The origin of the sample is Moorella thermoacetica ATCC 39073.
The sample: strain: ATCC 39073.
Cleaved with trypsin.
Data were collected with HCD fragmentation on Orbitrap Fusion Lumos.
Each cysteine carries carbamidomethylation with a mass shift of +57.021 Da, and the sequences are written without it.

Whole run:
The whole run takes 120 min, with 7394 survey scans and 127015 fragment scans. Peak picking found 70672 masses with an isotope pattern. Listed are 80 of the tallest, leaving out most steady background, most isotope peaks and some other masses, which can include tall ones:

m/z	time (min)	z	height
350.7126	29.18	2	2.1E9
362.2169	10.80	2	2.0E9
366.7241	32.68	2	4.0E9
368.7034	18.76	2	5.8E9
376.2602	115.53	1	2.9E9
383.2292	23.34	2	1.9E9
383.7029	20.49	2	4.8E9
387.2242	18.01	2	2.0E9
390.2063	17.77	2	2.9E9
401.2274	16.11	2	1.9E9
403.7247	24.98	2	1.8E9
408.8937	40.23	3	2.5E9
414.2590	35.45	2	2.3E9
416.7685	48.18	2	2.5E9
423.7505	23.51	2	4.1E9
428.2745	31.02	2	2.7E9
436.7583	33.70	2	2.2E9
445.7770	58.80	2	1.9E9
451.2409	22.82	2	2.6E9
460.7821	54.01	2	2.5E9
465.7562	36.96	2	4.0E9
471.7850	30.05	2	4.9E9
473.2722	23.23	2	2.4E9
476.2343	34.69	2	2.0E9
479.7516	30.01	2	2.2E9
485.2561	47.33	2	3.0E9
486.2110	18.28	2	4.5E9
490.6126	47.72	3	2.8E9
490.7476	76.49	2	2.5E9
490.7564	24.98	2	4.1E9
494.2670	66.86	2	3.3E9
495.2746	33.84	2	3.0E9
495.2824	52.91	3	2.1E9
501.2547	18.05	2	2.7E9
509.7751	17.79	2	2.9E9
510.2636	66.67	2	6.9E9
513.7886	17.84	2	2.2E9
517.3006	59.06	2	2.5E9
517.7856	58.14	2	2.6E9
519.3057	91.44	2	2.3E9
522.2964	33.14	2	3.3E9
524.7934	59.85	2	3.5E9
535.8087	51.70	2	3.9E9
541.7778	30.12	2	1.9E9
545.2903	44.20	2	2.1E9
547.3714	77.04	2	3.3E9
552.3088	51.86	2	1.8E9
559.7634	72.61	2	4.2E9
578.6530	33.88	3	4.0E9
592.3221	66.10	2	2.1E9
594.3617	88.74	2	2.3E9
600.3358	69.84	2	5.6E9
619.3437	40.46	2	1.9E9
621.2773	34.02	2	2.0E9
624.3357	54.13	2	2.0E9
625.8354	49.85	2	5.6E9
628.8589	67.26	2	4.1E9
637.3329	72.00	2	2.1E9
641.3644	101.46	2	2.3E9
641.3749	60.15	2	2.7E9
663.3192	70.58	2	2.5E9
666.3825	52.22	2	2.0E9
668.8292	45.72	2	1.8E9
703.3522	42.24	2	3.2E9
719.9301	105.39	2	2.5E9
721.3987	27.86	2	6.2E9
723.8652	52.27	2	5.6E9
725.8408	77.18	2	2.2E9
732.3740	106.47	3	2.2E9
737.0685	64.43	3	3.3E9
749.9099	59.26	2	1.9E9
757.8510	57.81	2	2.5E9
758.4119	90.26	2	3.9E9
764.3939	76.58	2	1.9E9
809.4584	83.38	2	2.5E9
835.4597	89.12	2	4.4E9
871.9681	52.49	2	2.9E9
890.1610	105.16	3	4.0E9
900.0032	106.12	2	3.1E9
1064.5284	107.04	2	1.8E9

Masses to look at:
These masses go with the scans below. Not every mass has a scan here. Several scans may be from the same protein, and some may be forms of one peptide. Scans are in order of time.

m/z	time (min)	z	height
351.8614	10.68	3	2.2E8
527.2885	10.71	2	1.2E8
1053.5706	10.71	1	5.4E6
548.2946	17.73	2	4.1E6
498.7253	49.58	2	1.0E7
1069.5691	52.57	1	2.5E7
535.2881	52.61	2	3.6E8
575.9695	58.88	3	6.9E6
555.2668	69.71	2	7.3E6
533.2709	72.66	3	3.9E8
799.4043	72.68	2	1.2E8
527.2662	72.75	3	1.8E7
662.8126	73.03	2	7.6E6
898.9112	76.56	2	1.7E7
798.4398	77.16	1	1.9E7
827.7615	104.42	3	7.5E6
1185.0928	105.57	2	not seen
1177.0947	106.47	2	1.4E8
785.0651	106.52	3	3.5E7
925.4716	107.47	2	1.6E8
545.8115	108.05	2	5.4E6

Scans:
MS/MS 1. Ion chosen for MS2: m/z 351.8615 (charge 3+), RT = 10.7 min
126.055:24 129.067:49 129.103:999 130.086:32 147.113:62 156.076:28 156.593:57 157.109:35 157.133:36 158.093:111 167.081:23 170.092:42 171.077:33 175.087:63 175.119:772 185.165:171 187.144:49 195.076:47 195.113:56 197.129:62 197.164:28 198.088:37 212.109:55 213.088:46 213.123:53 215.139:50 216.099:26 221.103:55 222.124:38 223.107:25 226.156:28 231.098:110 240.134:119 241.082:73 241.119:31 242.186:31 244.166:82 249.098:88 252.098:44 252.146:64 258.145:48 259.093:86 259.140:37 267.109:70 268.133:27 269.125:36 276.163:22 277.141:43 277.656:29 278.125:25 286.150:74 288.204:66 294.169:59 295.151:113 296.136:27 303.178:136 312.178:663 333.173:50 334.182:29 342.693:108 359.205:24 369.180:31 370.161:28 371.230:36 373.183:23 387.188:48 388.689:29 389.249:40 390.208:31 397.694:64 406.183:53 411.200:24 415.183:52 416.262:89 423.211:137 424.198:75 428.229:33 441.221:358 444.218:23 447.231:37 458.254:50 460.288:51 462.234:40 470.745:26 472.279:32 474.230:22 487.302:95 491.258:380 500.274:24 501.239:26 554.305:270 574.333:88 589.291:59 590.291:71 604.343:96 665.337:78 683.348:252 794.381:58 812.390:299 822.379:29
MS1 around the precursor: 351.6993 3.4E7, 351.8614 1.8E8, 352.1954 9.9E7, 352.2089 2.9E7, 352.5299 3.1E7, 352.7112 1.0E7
Proposed peptide: LKEEIEHR (99%)
Source protein: 2-hydroxyglutaryl-CoA dehydratase, D-component (Moth_1418, Q2RIK8)
Assignments:
y2++	156.593
y1-H2O	157.109
y1-NH3	158.093
y1	175.119
y3-H2O++	212.109
internal-EE-CO	231.098
internal-KE-H2O	240.134
internal-EE-H2O	241.082
b2	242.186
internal-EH-H2O	249.098
internal-KE	258.145
internal-EE	259.093
internal-EH	267.109
y4++	277.656
y2-H2O	294.169
y2-NH3	295.151
y2	312.178
y5-H2O++	333.173
internal-KEE-H2O	369.180
b3	371.230
internal-KEE	387.188
y6-H2O++	397.694
y3-H2O	423.211
y3-NH3	424.198
y3	441.221
y7-NH3++	462.234
y7++	470.745
a4	472.279
b4	500.274
y4	554.305
y5-H2O	665.337
y5	683.348
y6-H2O	794.381
y6	812.390

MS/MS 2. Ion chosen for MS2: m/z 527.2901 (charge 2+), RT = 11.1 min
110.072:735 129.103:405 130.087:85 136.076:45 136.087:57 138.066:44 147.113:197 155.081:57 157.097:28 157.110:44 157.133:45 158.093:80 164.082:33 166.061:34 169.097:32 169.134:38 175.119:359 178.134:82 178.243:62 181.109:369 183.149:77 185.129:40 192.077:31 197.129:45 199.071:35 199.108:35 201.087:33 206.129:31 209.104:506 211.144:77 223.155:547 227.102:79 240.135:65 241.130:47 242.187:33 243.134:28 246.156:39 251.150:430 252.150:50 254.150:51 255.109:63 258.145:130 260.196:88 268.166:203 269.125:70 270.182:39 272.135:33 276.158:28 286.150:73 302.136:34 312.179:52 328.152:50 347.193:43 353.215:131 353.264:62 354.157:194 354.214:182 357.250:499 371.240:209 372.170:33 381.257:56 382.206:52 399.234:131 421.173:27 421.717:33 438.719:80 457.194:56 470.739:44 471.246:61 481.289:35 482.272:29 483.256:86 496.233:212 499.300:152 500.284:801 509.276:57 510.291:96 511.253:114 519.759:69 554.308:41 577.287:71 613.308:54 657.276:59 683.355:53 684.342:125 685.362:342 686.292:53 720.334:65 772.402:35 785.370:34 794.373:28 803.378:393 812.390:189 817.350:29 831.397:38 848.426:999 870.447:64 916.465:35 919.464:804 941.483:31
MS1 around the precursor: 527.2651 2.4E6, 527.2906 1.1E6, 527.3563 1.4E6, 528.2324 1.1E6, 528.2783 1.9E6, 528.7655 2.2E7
The same neutral mass as scan 1, at another charge and at about the same time. Shared peaks include scan 1's b2, y1, y2, y4, y5, y6 and y7++.
Proposed peptide: LKEEIEHR (90%)
Source protein: 2-hydroxyglutaryl-CoA dehydratase, D-component (Moth_1418, Q2RIK8)
Assignments:
immonium H	110.072
y1-H2O	157.110
y1-NH3	158.093
y1	175.119
b2	242.187
y2	312.179
b3-H2O	353.215
y7++	470.739
y4	554.308
y5	683.355
y6-H2O	794.373
y6	812.390
Apparently also in the isolation window: HLPETEAEK/2 at m/z 527.26, with y1 147.113, b2 251.150, y2 276.158, y3 347.193, y5 577.287, y7 803.378, y8 916.465

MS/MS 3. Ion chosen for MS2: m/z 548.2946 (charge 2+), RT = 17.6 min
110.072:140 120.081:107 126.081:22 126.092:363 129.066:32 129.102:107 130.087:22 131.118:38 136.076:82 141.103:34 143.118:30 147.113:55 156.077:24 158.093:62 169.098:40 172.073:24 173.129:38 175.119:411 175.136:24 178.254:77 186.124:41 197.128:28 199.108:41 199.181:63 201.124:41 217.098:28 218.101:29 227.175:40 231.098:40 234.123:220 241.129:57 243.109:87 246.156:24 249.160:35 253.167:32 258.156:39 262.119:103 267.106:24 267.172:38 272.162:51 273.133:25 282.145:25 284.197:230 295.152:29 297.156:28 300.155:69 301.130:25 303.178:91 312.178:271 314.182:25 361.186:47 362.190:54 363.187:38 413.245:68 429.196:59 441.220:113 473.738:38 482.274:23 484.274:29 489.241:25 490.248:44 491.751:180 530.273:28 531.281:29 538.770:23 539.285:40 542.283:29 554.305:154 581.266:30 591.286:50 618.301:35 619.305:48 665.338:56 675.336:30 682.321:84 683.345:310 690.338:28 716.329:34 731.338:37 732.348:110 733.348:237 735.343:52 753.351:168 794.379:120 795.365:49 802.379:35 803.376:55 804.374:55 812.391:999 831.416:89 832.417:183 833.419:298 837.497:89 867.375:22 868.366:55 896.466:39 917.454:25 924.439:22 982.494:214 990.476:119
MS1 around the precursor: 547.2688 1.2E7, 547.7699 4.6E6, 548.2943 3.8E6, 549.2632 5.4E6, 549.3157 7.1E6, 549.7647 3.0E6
Relative to scan 2, the neutral mass is about 42.01 Da heavier. Shared peaks include scan 2's y1, y2, y4, y5 and y6. Moved by the same mass, divided by the ion's charge: that scan's b2 to 284.197, y7++ to 491.751.
Proposed peptide: LK[+42.0106]EEIEHR (90%)
Source protein: 2-hydroxyglutaryl-CoA dehydratase, D-component (Moth_1418, Q2RIK8)
Assignments:
immonium H	110.072
immonium K(ac)-NH3	126.092
immonium K(ac)	143.118
y1-NH3	158.093
y1	175.119
internal-EH	267.106
b2-NH3	267.172
internal-K[+42.0106]E-CO	272.162
internal-K[+42.0106]E-H2O	282.145
b2	284.197
y2-NH3	295.152
internal-K[+42.0106]E	300.155
y2	312.178
b3	413.245
internal-K[+42.0106]EE	429.196
y3	441.220
y7++	491.751
precursor-H2O++	539.285
b4	542.283
y4	554.305
y5-H2O	665.338
y5	683.345
y6-H2O	794.379
y6-NH3	795.365
y6	812.391
y7	982.494

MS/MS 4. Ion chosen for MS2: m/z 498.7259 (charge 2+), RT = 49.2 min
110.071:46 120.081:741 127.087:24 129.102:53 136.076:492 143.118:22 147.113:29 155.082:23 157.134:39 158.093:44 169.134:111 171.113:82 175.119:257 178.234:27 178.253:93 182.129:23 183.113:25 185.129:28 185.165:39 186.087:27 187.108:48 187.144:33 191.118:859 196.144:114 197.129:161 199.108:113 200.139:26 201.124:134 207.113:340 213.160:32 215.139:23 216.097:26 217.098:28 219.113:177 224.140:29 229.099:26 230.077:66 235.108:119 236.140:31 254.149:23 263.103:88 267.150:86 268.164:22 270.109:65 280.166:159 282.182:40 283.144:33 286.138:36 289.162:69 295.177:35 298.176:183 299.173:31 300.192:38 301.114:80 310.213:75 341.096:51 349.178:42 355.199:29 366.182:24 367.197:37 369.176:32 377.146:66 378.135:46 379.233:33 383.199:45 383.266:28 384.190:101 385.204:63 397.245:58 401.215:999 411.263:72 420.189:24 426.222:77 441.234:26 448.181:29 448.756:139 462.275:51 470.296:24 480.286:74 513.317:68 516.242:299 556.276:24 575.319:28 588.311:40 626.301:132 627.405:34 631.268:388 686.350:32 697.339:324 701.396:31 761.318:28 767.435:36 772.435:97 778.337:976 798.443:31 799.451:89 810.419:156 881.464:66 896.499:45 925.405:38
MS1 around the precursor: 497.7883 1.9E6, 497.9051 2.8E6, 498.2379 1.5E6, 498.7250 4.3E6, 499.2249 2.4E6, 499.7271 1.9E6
Proposed peptide: AFFDDPER (99%)
Source protein: 2-hydroxyglutaryl-CoA dehydratase, D-component (Moth_1418, Q2RIK8)
Assignments:
immonium F	120.081
y1-NH3	158.093
y1	175.119
a2	191.118
b2	219.113
internal-FD-CO	235.108
internal-FD	263.103
b3	366.182
y3-NH3	384.190
y3	401.215
y4	516.242
y5	631.268
y6-NH3	761.318
y6	778.337
y7	925.405

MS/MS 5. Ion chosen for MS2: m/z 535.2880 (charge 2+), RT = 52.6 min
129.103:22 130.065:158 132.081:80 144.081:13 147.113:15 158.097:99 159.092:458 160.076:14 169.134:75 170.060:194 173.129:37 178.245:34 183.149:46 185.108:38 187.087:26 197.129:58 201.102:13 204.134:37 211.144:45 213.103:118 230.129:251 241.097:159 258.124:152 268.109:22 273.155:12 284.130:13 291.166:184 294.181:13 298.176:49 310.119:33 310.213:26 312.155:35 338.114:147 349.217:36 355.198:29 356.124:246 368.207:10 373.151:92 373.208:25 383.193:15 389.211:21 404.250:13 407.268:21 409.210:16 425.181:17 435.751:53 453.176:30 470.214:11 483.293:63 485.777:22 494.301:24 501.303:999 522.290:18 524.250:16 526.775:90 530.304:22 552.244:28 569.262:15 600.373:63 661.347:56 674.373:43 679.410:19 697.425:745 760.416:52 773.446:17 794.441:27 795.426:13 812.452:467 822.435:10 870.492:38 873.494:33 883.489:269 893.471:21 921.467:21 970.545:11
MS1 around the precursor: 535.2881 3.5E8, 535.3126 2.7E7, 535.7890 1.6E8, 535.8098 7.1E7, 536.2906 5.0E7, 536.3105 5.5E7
Proposed peptide: WADPVPISGK (99%)
Source protein: 2-hydroxyglutaryl-CoA dehydratase, D-component (Moth_1418, Q2RIK8)
Assignments:
y1-H2O	129.103
y1	147.113
immonium W	159.092
internal-PV-CO	169.134
internal-PI-CO	183.149
internal-PV	197.129
y2	204.134
internal-PI	211.144
a2	230.129
b2	258.124
y3-H2O	273.155
y3	291.166
internal-PVP	294.181
internal-VPI	310.213
internal-DPV	312.155
y7++	349.217
internal-PISG	355.198
b3	373.151
internal-ADPV	383.193
y4	404.250
internal-PVPI	407.268
internal-DPVP	409.210
y5-H2O	483.293
internal-PVPIS	494.301
y5	501.303
precursor-NH3++	526.775
y6	600.373
y7-H2O	679.410
y7	697.425
y8-H2O	794.441
y8-NH3	795.426
y8	812.452
y9	883.489
Apparently also in the isolation window: TVPVGDLELK/2 at m/z 535.81, with b3 298.176, y6 674.373, y7 773.446, y8 870.492

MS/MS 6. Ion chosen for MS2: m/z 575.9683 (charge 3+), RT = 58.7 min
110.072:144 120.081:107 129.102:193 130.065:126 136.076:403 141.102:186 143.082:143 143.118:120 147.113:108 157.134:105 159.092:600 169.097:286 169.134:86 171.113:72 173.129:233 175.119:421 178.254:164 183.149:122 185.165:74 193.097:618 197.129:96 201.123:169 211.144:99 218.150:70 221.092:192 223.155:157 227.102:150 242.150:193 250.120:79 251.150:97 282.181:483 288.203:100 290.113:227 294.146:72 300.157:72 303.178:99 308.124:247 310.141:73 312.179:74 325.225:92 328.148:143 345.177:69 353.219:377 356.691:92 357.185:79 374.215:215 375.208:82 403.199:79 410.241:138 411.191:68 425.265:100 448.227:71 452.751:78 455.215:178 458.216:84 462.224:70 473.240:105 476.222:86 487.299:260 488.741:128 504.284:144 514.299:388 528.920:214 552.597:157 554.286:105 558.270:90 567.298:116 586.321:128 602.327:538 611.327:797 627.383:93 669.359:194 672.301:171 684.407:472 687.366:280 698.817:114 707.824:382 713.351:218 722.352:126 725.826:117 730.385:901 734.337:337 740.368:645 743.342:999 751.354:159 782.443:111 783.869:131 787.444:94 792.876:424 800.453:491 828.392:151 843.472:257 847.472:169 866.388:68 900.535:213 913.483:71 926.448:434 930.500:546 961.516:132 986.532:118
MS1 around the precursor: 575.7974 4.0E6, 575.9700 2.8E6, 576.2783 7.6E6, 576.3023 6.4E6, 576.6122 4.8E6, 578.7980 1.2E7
Proposed peptide: KGTADLTLWEGEIHR (99%)
Source protein: 2-hydroxyglutaryl-CoA dehydratase, D-component (Moth_1418, Q2RIK8)
Assignments:
immonium H	110.072
immonium W	159.092
b2-NH3	169.097
y1	175.119
internal-ADL	300.157
y2	312.179
y3	425.265
y7-NH3++	455.215
b5	473.240
internal-LTLW	514.299
b6	586.321
y5	611.327
b7-H2O	669.359
b7	687.366
y6-H2O	722.352
y6	740.368
b8-H2O	782.443
b8	800.453
y7	926.448
b9	986.532
Apparently also in the isolation window: GYSLQDLAQR/2 at m/z 575.80, with b2 221.092, y2 303.178, b3 308.124, y3 374.215, y4 487.299, y5 602.327, y6 730.385, y7 843.472, y8 930.500

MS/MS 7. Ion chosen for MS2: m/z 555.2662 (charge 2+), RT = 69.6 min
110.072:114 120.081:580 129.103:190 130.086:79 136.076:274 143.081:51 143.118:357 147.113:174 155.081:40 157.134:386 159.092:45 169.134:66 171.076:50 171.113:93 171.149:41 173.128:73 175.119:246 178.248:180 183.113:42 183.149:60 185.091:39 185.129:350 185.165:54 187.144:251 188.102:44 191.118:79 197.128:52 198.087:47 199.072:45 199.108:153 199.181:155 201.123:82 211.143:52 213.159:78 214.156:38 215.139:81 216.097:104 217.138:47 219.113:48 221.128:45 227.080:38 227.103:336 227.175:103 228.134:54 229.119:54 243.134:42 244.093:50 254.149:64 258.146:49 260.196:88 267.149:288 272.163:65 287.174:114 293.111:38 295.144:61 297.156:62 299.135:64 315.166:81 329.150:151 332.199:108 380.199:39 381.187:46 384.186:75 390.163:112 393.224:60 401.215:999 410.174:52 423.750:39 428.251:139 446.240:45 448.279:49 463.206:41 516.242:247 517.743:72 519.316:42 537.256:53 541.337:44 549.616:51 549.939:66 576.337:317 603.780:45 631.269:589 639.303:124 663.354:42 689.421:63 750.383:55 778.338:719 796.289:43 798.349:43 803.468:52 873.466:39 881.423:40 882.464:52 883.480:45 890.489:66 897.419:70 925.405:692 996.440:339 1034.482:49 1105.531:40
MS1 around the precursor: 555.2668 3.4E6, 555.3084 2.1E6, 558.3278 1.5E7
Against scan 4, the neutral mass is about 113.08 Da heavier. Shared peaks include that scan's y1, y3, y4, y5, y6 and y7. Moved by the same mass: scan 4's b2 to 332.199 (b3 here).
Proposed peptide: LAFFDDPER (99%)
Source protein: 2-hydroxyglutaryl-CoA dehydratase, D-component (Moth_1418, Q2RIK8)
Assignments:
immonium F	120.081
a2	157.134
y1	175.119
b2	185.129
internal-AF-CO	191.118
internal-PE-CO	199.108
internal-AF	219.113
internal-PE	227.103
internal-FF-CO	267.149
internal-FF	295.144
b3	332.199
y3-NH3	384.186
y3	401.215
internal-FFD	410.174
y7++	463.206
y4	516.242
y5	631.269
y6	778.338
y7	925.405
y8	996.440

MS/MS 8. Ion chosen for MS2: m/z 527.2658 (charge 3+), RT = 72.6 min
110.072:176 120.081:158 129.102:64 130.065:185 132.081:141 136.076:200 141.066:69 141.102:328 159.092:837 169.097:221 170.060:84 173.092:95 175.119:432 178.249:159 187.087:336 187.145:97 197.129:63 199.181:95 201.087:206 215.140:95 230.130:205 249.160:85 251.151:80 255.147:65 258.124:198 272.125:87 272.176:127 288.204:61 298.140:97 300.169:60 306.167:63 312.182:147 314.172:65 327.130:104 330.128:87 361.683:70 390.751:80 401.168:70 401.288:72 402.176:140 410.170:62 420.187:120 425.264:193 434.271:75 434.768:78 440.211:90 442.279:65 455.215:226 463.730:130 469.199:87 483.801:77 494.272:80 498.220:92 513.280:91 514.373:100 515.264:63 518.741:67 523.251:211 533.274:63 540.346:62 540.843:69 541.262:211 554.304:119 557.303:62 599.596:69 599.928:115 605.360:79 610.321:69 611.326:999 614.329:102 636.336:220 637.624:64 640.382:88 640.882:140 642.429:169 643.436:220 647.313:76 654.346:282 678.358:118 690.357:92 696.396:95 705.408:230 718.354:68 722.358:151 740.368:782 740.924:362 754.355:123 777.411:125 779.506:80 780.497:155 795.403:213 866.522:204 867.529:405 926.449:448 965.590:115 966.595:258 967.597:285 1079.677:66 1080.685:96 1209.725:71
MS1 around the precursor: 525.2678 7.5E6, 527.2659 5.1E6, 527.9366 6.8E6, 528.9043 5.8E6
Proposed peptide: GT[-18.0106]ADLTLWEGEIHR (45%); alternatively GTAD[-18.0106]LTLWEGEIHR (30%); alternatively GTADLT[-18.0106]LWEGEIHR (10%)
The fragments leave the site open.
Source protein: 2-hydroxyglutaryl-CoA dehydratase, D-component (Moth_1418, Q2RIK8)
Assignments, assuming the first:
immonium H	110.072
b2	141.066
immonium W	159.092
y1	175.119
y5++	306.167
b4	327.130
y6-H2O++	361.683
y3	425.264
b5	440.211
y7-NH3++	455.215
y7++	463.730
b6-H2O	523.251
b6	541.262
y4	554.304
y5	611.326
b7-H2O	636.336
b7	654.346
y6-H2O	722.358
y6	740.368
y7	926.449

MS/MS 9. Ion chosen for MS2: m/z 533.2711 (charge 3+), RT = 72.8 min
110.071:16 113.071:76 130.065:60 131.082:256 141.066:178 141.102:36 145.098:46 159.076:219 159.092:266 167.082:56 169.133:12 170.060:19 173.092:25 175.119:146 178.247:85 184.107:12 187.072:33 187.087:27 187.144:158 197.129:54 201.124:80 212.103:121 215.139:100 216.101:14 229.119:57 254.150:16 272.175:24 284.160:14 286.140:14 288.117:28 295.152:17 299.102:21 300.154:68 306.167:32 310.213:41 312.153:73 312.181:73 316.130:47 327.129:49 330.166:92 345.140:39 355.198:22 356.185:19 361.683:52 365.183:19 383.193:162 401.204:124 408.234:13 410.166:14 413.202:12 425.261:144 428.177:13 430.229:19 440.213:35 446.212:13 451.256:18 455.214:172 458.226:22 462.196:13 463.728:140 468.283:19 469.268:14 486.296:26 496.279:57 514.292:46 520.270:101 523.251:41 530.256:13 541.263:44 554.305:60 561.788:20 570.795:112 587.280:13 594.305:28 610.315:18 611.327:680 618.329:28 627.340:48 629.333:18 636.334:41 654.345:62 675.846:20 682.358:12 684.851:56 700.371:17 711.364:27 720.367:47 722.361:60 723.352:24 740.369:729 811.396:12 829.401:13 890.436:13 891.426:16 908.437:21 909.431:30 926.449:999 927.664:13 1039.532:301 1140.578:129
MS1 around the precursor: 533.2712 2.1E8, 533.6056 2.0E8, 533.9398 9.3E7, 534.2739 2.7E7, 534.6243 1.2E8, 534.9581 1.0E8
Relative to scan 6, this peptide measures about 128.09 Da lighter. The peaks in common include that scan's y1, y2, y3, y5, y6 and y7. Moved by the same mass: that scan's b5 to 345.140 (b4 here), b6 to 458.226 (b5 here).
Proposed peptide: GTADLTLWEGEIHR (99%)
Source protein: 2-hydroxyglutaryl-CoA dehydratase, D-component (Moth_1418, Q2RIK8)
Assignments:
immonium H	110.071
a2	131.082
b2-H2O	141.066
internal-TA-CO	145.098
b2	159.076
immonium W	159.092
internal-TA	173.092
y1	175.119
internal-AD	187.072
internal-LT-CO	187.144
internal-LT-H2O	197.129
internal-DL-CO	201.124
b3-H2O	212.103
internal-LT	215.139
internal-DL	229.119
internal-TAD	288.117
y2-NH3	295.152
internal-ADL	300.154
y5++	306.167
internal-DLT-H2O	312.153
y2	312.181
internal-WE	316.130
b4-H2O	327.129
internal-DLT	330.166
b4	345.140
y6-H2O++	361.683
internal-TADL	401.204
y3-NH3	408.234
y3	425.261
a5	430.229
b5-H2O	440.213
y7-NH3++	455.214
b5	458.226
y7++	463.728
y8++	520.270
b6-H2O	541.263
y4	554.305
y9-H2O++	561.788
y9++	570.795
y5-NH3	594.305
y5	611.327
y10-H2O++	618.329
y10++	627.340
b7-H2O	654.345
y11-H2O++	675.846
y11++	684.851
y12-H2O++	711.364
y12++	720.367
y6-H2O	722.361
y6	740.369
y7-H2O	908.437
y7-NH3	909.431
y7	926.449
y8	1039.532
y9	1140.578

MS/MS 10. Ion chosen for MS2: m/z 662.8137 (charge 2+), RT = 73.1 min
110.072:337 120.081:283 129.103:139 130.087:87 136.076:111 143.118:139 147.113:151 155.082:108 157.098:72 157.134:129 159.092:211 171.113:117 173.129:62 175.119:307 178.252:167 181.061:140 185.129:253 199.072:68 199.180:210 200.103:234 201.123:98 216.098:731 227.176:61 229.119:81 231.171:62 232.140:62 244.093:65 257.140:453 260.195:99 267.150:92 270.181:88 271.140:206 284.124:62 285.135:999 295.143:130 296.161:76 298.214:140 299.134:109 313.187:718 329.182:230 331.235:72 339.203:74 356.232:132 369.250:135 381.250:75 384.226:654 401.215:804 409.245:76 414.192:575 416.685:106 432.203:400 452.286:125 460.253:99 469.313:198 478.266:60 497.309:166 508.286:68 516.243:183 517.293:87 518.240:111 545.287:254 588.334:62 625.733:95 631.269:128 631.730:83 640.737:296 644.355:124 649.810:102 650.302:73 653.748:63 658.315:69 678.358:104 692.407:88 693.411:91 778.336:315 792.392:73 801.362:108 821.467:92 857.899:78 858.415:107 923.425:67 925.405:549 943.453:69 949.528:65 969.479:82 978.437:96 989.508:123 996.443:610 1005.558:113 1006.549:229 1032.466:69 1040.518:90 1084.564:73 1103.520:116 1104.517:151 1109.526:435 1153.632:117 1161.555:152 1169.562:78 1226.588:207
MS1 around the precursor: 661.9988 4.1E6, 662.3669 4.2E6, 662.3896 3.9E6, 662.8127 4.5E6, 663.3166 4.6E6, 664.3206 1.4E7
Relative to scan 7, the neutral mass is about 215.10 Da heavier. Recurring here: that scan's y1, y3, y4, y5, y6, y7 and y8.
Proposed peptide: SQLAFFDDPER (99%)
Source protein: 2-hydroxyglutaryl-CoA dehydratase, D-component (Moth_1418, Q2RIK8)
Assignments:
immonium F	120.081
y1	175.119
b2-NH3	199.072
b2	216.098
internal-QLA	313.187
b3	329.182
y3	401.215
internal-QLAF	460.253
y4	516.243
y5	631.269
y6	778.336
y7	925.405
y8-H2O	978.437
y8	996.443
y9	1109.526

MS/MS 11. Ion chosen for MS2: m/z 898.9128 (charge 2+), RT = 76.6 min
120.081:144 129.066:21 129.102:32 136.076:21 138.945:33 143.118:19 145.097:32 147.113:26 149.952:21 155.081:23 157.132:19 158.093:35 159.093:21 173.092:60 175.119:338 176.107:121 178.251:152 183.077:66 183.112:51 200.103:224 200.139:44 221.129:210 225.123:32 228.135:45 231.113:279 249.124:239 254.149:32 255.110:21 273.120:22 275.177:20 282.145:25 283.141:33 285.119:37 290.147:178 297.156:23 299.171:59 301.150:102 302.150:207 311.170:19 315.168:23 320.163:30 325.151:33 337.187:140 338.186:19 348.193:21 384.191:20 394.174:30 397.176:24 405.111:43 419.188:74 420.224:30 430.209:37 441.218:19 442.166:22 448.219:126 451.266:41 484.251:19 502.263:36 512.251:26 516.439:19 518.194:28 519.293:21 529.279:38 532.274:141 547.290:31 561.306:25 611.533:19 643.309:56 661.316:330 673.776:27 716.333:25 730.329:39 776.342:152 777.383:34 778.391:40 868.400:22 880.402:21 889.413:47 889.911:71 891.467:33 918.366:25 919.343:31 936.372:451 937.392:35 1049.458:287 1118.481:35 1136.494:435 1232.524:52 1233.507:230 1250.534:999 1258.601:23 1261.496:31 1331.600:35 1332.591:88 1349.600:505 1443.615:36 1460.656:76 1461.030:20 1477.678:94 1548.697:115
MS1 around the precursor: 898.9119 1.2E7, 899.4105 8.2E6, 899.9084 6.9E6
Proposed peptide: FTAQVNSLCDELEDR (99%)
Source protein: 2-hydroxyglutaryl-CoA dehydratase, D-component (Moth_1418, Q2RIK8)
Assignments:
immonium F	120.081
internal-TA-CO	145.097
internal-TA-H2O	155.081
y1-NH3	158.093
internal-TA	173.092
y1	175.119
internal-AQ	200.103
internal-QV-CO	200.139
a2	221.129
internal-QV	228.135
b2-H2O	231.113
b2	249.124
y2-NH3	273.120
internal-TAQ-H2O	283.141
y2	290.147
internal-NSL-H2O	297.156
internal-AQV	299.171
internal-TAQ	301.150
b3-H2O	302.150
internal-NSL	315.168
b3	320.163
internal-CDE	405.111
y3	419.188
a4	420.224
b4-H2O	430.209
b4	448.219
internal-LCDE	518.194
a5	519.293
b5-H2O	529.279
y4	532.274
b5	547.290
y5	661.316
y12-H2O++	730.329
y6	776.342
precursor-H2O++	889.911
y7-H2O	918.366
y7-NH3	919.343
y7	936.372
y8	1049.458
b10	1136.494
y10-H2O	1232.524
y10-NH3	1233.507
y10	1250.534
y11-H2O	1331.600
y11-NH3	1332.591
y11	1349.600
y12	1477.678
y13	1548.697

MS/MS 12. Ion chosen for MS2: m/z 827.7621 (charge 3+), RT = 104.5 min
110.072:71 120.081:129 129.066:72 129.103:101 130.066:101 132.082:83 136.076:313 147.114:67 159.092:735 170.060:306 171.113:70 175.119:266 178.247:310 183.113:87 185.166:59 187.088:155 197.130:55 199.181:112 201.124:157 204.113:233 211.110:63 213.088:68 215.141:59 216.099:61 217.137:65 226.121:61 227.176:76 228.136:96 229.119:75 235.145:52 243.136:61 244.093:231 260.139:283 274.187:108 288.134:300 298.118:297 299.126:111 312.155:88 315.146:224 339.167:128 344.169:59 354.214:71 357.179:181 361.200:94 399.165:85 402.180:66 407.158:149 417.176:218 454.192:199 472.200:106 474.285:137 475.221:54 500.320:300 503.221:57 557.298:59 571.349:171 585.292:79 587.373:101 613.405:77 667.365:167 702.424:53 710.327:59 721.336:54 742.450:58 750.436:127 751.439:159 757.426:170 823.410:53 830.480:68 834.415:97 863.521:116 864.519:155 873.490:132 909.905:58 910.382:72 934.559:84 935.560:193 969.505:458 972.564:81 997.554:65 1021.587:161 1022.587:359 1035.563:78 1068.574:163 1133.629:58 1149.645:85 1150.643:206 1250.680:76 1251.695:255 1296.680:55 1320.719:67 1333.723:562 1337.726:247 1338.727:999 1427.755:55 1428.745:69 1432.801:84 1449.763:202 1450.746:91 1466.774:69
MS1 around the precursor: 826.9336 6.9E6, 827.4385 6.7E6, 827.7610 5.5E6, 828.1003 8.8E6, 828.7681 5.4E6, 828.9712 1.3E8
Proposed peptide: TWEILNEYVPTYVMELPQKK (99%)
Source protein: 2-hydroxyglutaryl-CoA dehydratase, D-component (Moth_1418, Q2RIK8)
Assignments:
y1-H2O	129.103
immonium Y	136.076
y1	147.114
immonium W	159.092
a2	260.139
b2	288.134
internal-LNE-H2O	339.167
internal-PQK	354.214
internal-LNE	357.179
b3-H2O	399.165
internal-NEY	407.158
b3	417.176
y4	500.320
y5	613.405
y11++	667.365
y6	742.450
y7	873.490
y8	972.564
y11	1333.723
y12	1432.801
Apparently also in the isolation window: WQSTQSALYLLWR/2 at m/z 826.44, with y1 175.119, b2 315.146, y2 361.200, b3 402.180, y3 474.285, y4 587.373, y5 750.436, y6 863.521, y7 934.559, y8 1021.587, y9 1149.645, y11 1337.726

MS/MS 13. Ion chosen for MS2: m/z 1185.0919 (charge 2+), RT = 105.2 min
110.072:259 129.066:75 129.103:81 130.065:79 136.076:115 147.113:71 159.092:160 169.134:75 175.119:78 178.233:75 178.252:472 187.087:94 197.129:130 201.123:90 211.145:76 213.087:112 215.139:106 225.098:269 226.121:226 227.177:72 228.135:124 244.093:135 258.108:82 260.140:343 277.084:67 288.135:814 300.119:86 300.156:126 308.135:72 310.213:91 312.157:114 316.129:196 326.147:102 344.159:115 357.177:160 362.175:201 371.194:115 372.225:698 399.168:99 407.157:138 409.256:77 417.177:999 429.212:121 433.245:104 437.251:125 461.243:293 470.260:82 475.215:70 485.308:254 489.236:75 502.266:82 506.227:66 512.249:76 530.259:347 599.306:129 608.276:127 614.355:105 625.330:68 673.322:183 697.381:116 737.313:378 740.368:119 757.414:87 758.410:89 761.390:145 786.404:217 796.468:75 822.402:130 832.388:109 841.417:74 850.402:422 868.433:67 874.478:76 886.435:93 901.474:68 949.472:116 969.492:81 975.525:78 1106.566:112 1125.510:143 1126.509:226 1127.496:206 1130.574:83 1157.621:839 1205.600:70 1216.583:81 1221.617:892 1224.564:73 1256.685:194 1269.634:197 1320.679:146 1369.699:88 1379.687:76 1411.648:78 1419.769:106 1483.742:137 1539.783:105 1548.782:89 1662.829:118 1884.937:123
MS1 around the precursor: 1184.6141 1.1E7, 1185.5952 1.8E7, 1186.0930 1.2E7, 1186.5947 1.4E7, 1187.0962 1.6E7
Compared with scan 12, this peptide measures about 112.10 Da lighter. The peaks in common include scan 12's b2, b3 and y1. Shifted by that mass: scan 12's y7 to 761.390 (y6 here), y11 to 1221.617 (y10 here), y12 to 1320.679 (y11 here).
Proposed peptide: TWEILNEYVPTYVM[+15.9949]ELPQK (99%)
Source protein: 2-hydroxyglutaryl-CoA dehydratase, D-component (Moth_1418, Q2RIK8)
Assignments:
y1-H2O	129.103
immonium Y	136.076
y1	147.113
immonium W	159.092
a2	260.140
b2	288.135
internal-LNE	357.177
y3	372.225
b3-H2O	399.168
internal-NEY	407.157
b3	417.177
internal-WEI	429.212
internal-YVPT	461.243
internal-EILN	470.260
y4	485.308
internal-EYVP	489.236
a4	502.266
internal-NEYV	506.227
b4-H2O	512.249
b4	530.259
internal-PTYVM[+15.9949]	608.276
y5	614.355
b5-H2O	625.330
internal-PTYVM[+15.9949]E	737.313
b6-NH3	740.368
y6	761.390
b7-H2O	868.433
b7	886.435
y9-H2O	1106.566
b9-H2O	1130.574
y10-CH4SO	1157.621
y10	1221.617
y11-CH4SO	1256.685
y11	1320.679
y12	1483.742
y14-CH4SO	1662.829

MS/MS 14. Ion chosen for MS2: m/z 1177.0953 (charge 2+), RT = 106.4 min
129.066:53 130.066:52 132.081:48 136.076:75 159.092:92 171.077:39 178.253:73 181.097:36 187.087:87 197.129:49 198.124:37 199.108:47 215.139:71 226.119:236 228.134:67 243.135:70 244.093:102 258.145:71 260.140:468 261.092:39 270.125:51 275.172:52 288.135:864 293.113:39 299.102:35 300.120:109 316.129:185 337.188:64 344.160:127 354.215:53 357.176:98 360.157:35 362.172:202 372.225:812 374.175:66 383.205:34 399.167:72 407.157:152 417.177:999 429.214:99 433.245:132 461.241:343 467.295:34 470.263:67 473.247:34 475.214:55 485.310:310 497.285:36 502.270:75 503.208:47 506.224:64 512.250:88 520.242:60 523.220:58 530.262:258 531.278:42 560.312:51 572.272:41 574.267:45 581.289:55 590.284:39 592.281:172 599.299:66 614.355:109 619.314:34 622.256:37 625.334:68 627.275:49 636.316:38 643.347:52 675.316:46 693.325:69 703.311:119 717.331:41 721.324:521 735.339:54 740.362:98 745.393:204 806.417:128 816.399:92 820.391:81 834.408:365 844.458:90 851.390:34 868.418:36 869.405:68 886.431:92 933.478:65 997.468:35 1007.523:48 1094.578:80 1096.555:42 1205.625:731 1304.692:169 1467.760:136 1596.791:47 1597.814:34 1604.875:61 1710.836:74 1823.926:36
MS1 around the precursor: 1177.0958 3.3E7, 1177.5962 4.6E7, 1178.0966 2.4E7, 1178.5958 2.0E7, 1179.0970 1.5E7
Relative to scan 13, the neutral mass is about 15.99 Da lighter. Recurring here: that scan's b2, b3, b4, b7, y3, y4 and y5. Moved by the same mass: scan 13's y6 to 745.393, y10 to 1205.625, y11 to 1304.692, y12 to 1467.760.
Proposed peptide: TWEILNEYVPTYVMELPQK (99%)
Source protein: 2-hydroxyglutaryl-CoA dehydratase, D-component (Moth_1418, Q2RIK8)
Assignments:
immonium Y	136.076
immonium W	159.092
internal-PT-H2O	181.097
internal-VP	197.129
internal-PQ-CO	198.124
internal-PT	199.108
internal-EI-CO	215.139
internal-PQ	226.119
internal-LN	228.134
internal-EI	243.135
internal-NE	244.093
y2-NH3	258.145
a2	260.140
internal-ME	261.092
b2-H2O	270.125
y2	275.172
b2	288.135
internal-EY	293.113
internal-WE	316.129
internal-PTY-H2O	344.160
y3-H2O	354.215
internal-LNE	357.176
internal-VME	360.157
internal-PTY	362.172
y3	372.225
internal-MEL	374.175
b3-H2O	399.167
internal-NEY	407.157
b3	417.177
internal-WEI	429.214
internal-YVPT	461.241
y4-H2O	467.295
internal-EILN	470.263
internal-VMEL	473.247
y4	485.310
a4	502.270
internal-NEYV	506.224
b4-H2O	512.250
internal-LNEY	520.242
internal-YVME	523.220
b4	530.262
internal-PTYVM	592.281
y5	614.355
b5-H2O	625.334
b5	643.347
internal-PTYVME	721.324
b6-NH3	740.362
y6	745.393
y7	844.458
b7-H2O	868.418
b7-NH3	869.405
b7	886.431
y8	1007.523
y10	1205.625
y11	1304.692
y12	1467.760
y13	1596.791
y14	1710.836
y15	1823.926

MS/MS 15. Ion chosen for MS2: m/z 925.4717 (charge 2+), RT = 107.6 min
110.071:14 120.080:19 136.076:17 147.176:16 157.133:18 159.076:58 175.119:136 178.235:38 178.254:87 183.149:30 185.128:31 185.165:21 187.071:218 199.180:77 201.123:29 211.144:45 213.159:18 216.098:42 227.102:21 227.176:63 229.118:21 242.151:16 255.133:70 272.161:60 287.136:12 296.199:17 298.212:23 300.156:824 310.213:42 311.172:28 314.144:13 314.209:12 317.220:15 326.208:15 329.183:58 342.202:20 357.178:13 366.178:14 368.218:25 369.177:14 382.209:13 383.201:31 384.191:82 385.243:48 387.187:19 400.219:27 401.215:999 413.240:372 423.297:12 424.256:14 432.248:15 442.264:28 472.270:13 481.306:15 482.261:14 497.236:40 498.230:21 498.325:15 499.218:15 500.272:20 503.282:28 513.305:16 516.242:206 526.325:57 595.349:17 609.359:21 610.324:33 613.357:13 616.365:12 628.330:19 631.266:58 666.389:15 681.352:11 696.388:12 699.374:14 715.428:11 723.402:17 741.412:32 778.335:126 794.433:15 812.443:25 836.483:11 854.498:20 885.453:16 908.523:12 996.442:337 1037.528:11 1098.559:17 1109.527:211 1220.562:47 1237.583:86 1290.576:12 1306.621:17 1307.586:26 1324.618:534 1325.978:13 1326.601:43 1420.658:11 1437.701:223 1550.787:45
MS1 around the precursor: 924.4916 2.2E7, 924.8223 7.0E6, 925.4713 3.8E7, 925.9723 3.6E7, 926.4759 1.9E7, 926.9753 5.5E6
Against scan 10, the neutral mass is about 525.32 Da heavier. The peaks in common include that scan's y1, y3, y4, y5, y6, y8 and y9. Moved by the same mass: scan 10's b2 to 741.412 (b7 here), b3 to 854.498 (b8 here).
Proposed peptide: DALLISQLAFFDDPER (99%)
Source protein: 2-hydroxyglutaryl-CoA dehydratase, D-component (Moth_1418, Q2RIK8)
Assignments:
immonium F	120.080
internal-AL-CO	157.133
a2	159.076
y1	175.119
internal-AL	185.128
b2	187.071
internal-LL-CO	199.180
internal-IS	201.123
internal-SQ	216.098
internal-PE	227.102
internal-LL	227.176
internal-QL	242.151
a3	272.161
y2-NH3	287.136
internal-LIS-H2O	296.199
internal-ALL	298.212
b3	300.156
internal-ISQ-H2O	311.172
internal-LIS	314.209
internal-ISQ	329.183
y3-H2O	383.201
y3-NH3	384.191
a4	385.243
internal-SQLA	400.219
y3	401.215
b4	413.240
internal-LISQ	442.264
y4-H2O	498.230
a5	498.325
y4-NH3	499.218
y4	516.242
b5	526.325
b6-H2O	595.349
b6	613.357
y5	631.266
b7-H2O	723.402
b7	741.412
y6	778.335
b8-H2O	836.483
b8	854.498
y8	996.442
y9	1109.527
y10-NH3	1220.562
y10	1237.583
y11-NH3	1307.586
y11	1324.618
y12	1437.701
y13	1550.787

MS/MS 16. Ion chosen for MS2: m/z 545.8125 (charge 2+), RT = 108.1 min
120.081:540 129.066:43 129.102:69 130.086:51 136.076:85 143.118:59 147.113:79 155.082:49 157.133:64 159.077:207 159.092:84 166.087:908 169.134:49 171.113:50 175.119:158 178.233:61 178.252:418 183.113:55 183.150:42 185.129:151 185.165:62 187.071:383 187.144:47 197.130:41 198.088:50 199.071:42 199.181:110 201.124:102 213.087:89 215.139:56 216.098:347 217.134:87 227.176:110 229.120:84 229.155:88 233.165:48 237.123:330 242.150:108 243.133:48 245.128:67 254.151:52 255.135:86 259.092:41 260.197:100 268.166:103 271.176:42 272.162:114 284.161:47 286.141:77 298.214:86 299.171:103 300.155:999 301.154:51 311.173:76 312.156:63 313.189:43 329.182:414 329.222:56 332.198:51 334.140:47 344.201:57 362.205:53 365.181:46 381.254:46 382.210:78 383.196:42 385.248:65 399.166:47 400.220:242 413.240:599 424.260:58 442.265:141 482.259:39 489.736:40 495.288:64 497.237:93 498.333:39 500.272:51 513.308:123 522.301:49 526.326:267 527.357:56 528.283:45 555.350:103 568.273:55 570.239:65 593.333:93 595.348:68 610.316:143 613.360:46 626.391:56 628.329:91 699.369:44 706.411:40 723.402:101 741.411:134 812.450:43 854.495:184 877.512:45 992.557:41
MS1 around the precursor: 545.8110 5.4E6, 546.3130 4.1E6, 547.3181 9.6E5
Relative to scan 15, the neutral mass is about 759.32 Da lighter. Recurring here: scan 15's b2, b3, b4, b5, b6, b7 and b8. Shifted by that mass: scan 15's y8 to 237.123 (y2 here).
Proposed peptide: DALLISQLAF (99%)
Source protein: 2-hydroxyglutaryl-CoA dehydratase, D-component (Moth_1418, Q2RIK8)
Assignments:
immonium F	120.081
internal-AL-CO	157.133
a2	159.077
y1	166.087
internal-IS-H2O	183.113
internal-AL	185.129
b2	187.071
internal-SQ-H2O	198.088
internal-LL-CO	199.181
internal-IS	201.124
internal-SQ	216.098
internal-LL	227.176
y2	237.123
internal-QL	242.150
a3	272.162
internal-ALL	298.214
b3	300.155
internal-ISQ-H2O	311.173
internal-QLA	313.189
internal-ISQ	329.182
y3-H2O	332.198
a4	385.248
internal-SQLA	400.220
b4	413.240
internal-LISQ	442.265
b5	526.326
b6-H2O	595.348
b6	613.360
b7-H2O	723.402
b7	741.411
b8	854.495

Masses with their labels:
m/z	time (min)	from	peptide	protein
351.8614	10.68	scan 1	LKEEIEHR	2-hydroxyglutaryl-CoA dehydratase, D-component (Q2RIK8)
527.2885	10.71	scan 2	LKEEIEHR	2-hydroxyglutaryl-CoA dehydratase, D-component (Q2RIK8)
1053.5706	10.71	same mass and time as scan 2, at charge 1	LKEEIEHR	2-hydroxyglutaryl-CoA dehydratase, D-component (Q2RIK8)
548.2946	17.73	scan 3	LK[+42.0106]EEIEHR	2-hydroxyglutaryl-CoA dehydratase, D-component (Q2RIK8)
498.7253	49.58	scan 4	AFFDDPER	2-hydroxyglutaryl-CoA dehydratase, D-component (Q2RIK8)
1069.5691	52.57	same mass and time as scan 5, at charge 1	WADPVPISGK	2-hydroxyglutaryl-CoA dehydratase, D-component (Q2RIK8)
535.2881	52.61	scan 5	WADPVPISGK	2-hydroxyglutaryl-CoA dehydratase, D-component (Q2RIK8)
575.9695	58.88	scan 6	KGTADLTLWEGEIHR	2-hydroxyglutaryl-CoA dehydratase, D-component (Q2RIK8)
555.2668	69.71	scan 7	LAFFDDPER	2-hydroxyglutaryl-CoA dehydratase, D-component (Q2RIK8)
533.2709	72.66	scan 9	GTADLTLWEGEIHR	2-hydroxyglutaryl-CoA dehydratase, D-component (Q2RIK8)
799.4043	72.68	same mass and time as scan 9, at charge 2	GTADLTLWEGEIHR	2-hydroxyglutaryl-CoA dehydratase, D-component (Q2RIK8)
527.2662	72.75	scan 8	GT[-18.0106]ADLTLWEGEIHR (site uncertain)	2-hydroxyglutaryl-CoA dehydratase, D-component (Q2RIK8)
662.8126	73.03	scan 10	SQLAFFDDPER	2-hydroxyglutaryl-CoA dehydratase, D-component (Q2RIK8)
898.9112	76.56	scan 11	FTAQVNSLCDELEDR	2-hydroxyglutaryl-CoA dehydratase, D-component (Q2RIK8)
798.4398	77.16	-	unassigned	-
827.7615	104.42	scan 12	TWEILNEYVPTYVMELPQKK	2-hydroxyglutaryl-CoA dehydratase, D-component (Q2RIK8)
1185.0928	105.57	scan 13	TWEILNEYVPTYVM[+15.9949]ELPQK	2-hydroxyglutaryl-CoA dehydratase, D-component (Q2RIK8)
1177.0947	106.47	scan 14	TWEILNEYVPTYVMELPQK	2-hydroxyglutaryl-CoA dehydratase, D-component (Q2RIK8)
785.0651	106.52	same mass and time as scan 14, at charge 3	TWEILNEYVPTYVMELPQK	2-hydroxyglutaryl-CoA dehydratase, D-component (Q2RIK8)
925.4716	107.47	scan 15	DALLISQLAFFDDPER	2-hydroxyglutaryl-CoA dehydratase, D-component (Q2RIK8)
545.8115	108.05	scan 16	DALLISQLAF	2-hydroxyglutaryl-CoA dehydratase, D-component (Q2RIK8)

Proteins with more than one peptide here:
- Scans 1, 2, 3, 4, 5, 6, 7, 8, 9, 10, 11, 12, 13, 14, 15 and 16: 12 peptides of 2-hydroxyglutaryl-CoA dehydratase, D-component (Moth_1418, Q2RIK8). These scans cover residues 162-203 and 235-275 of its 436 residues.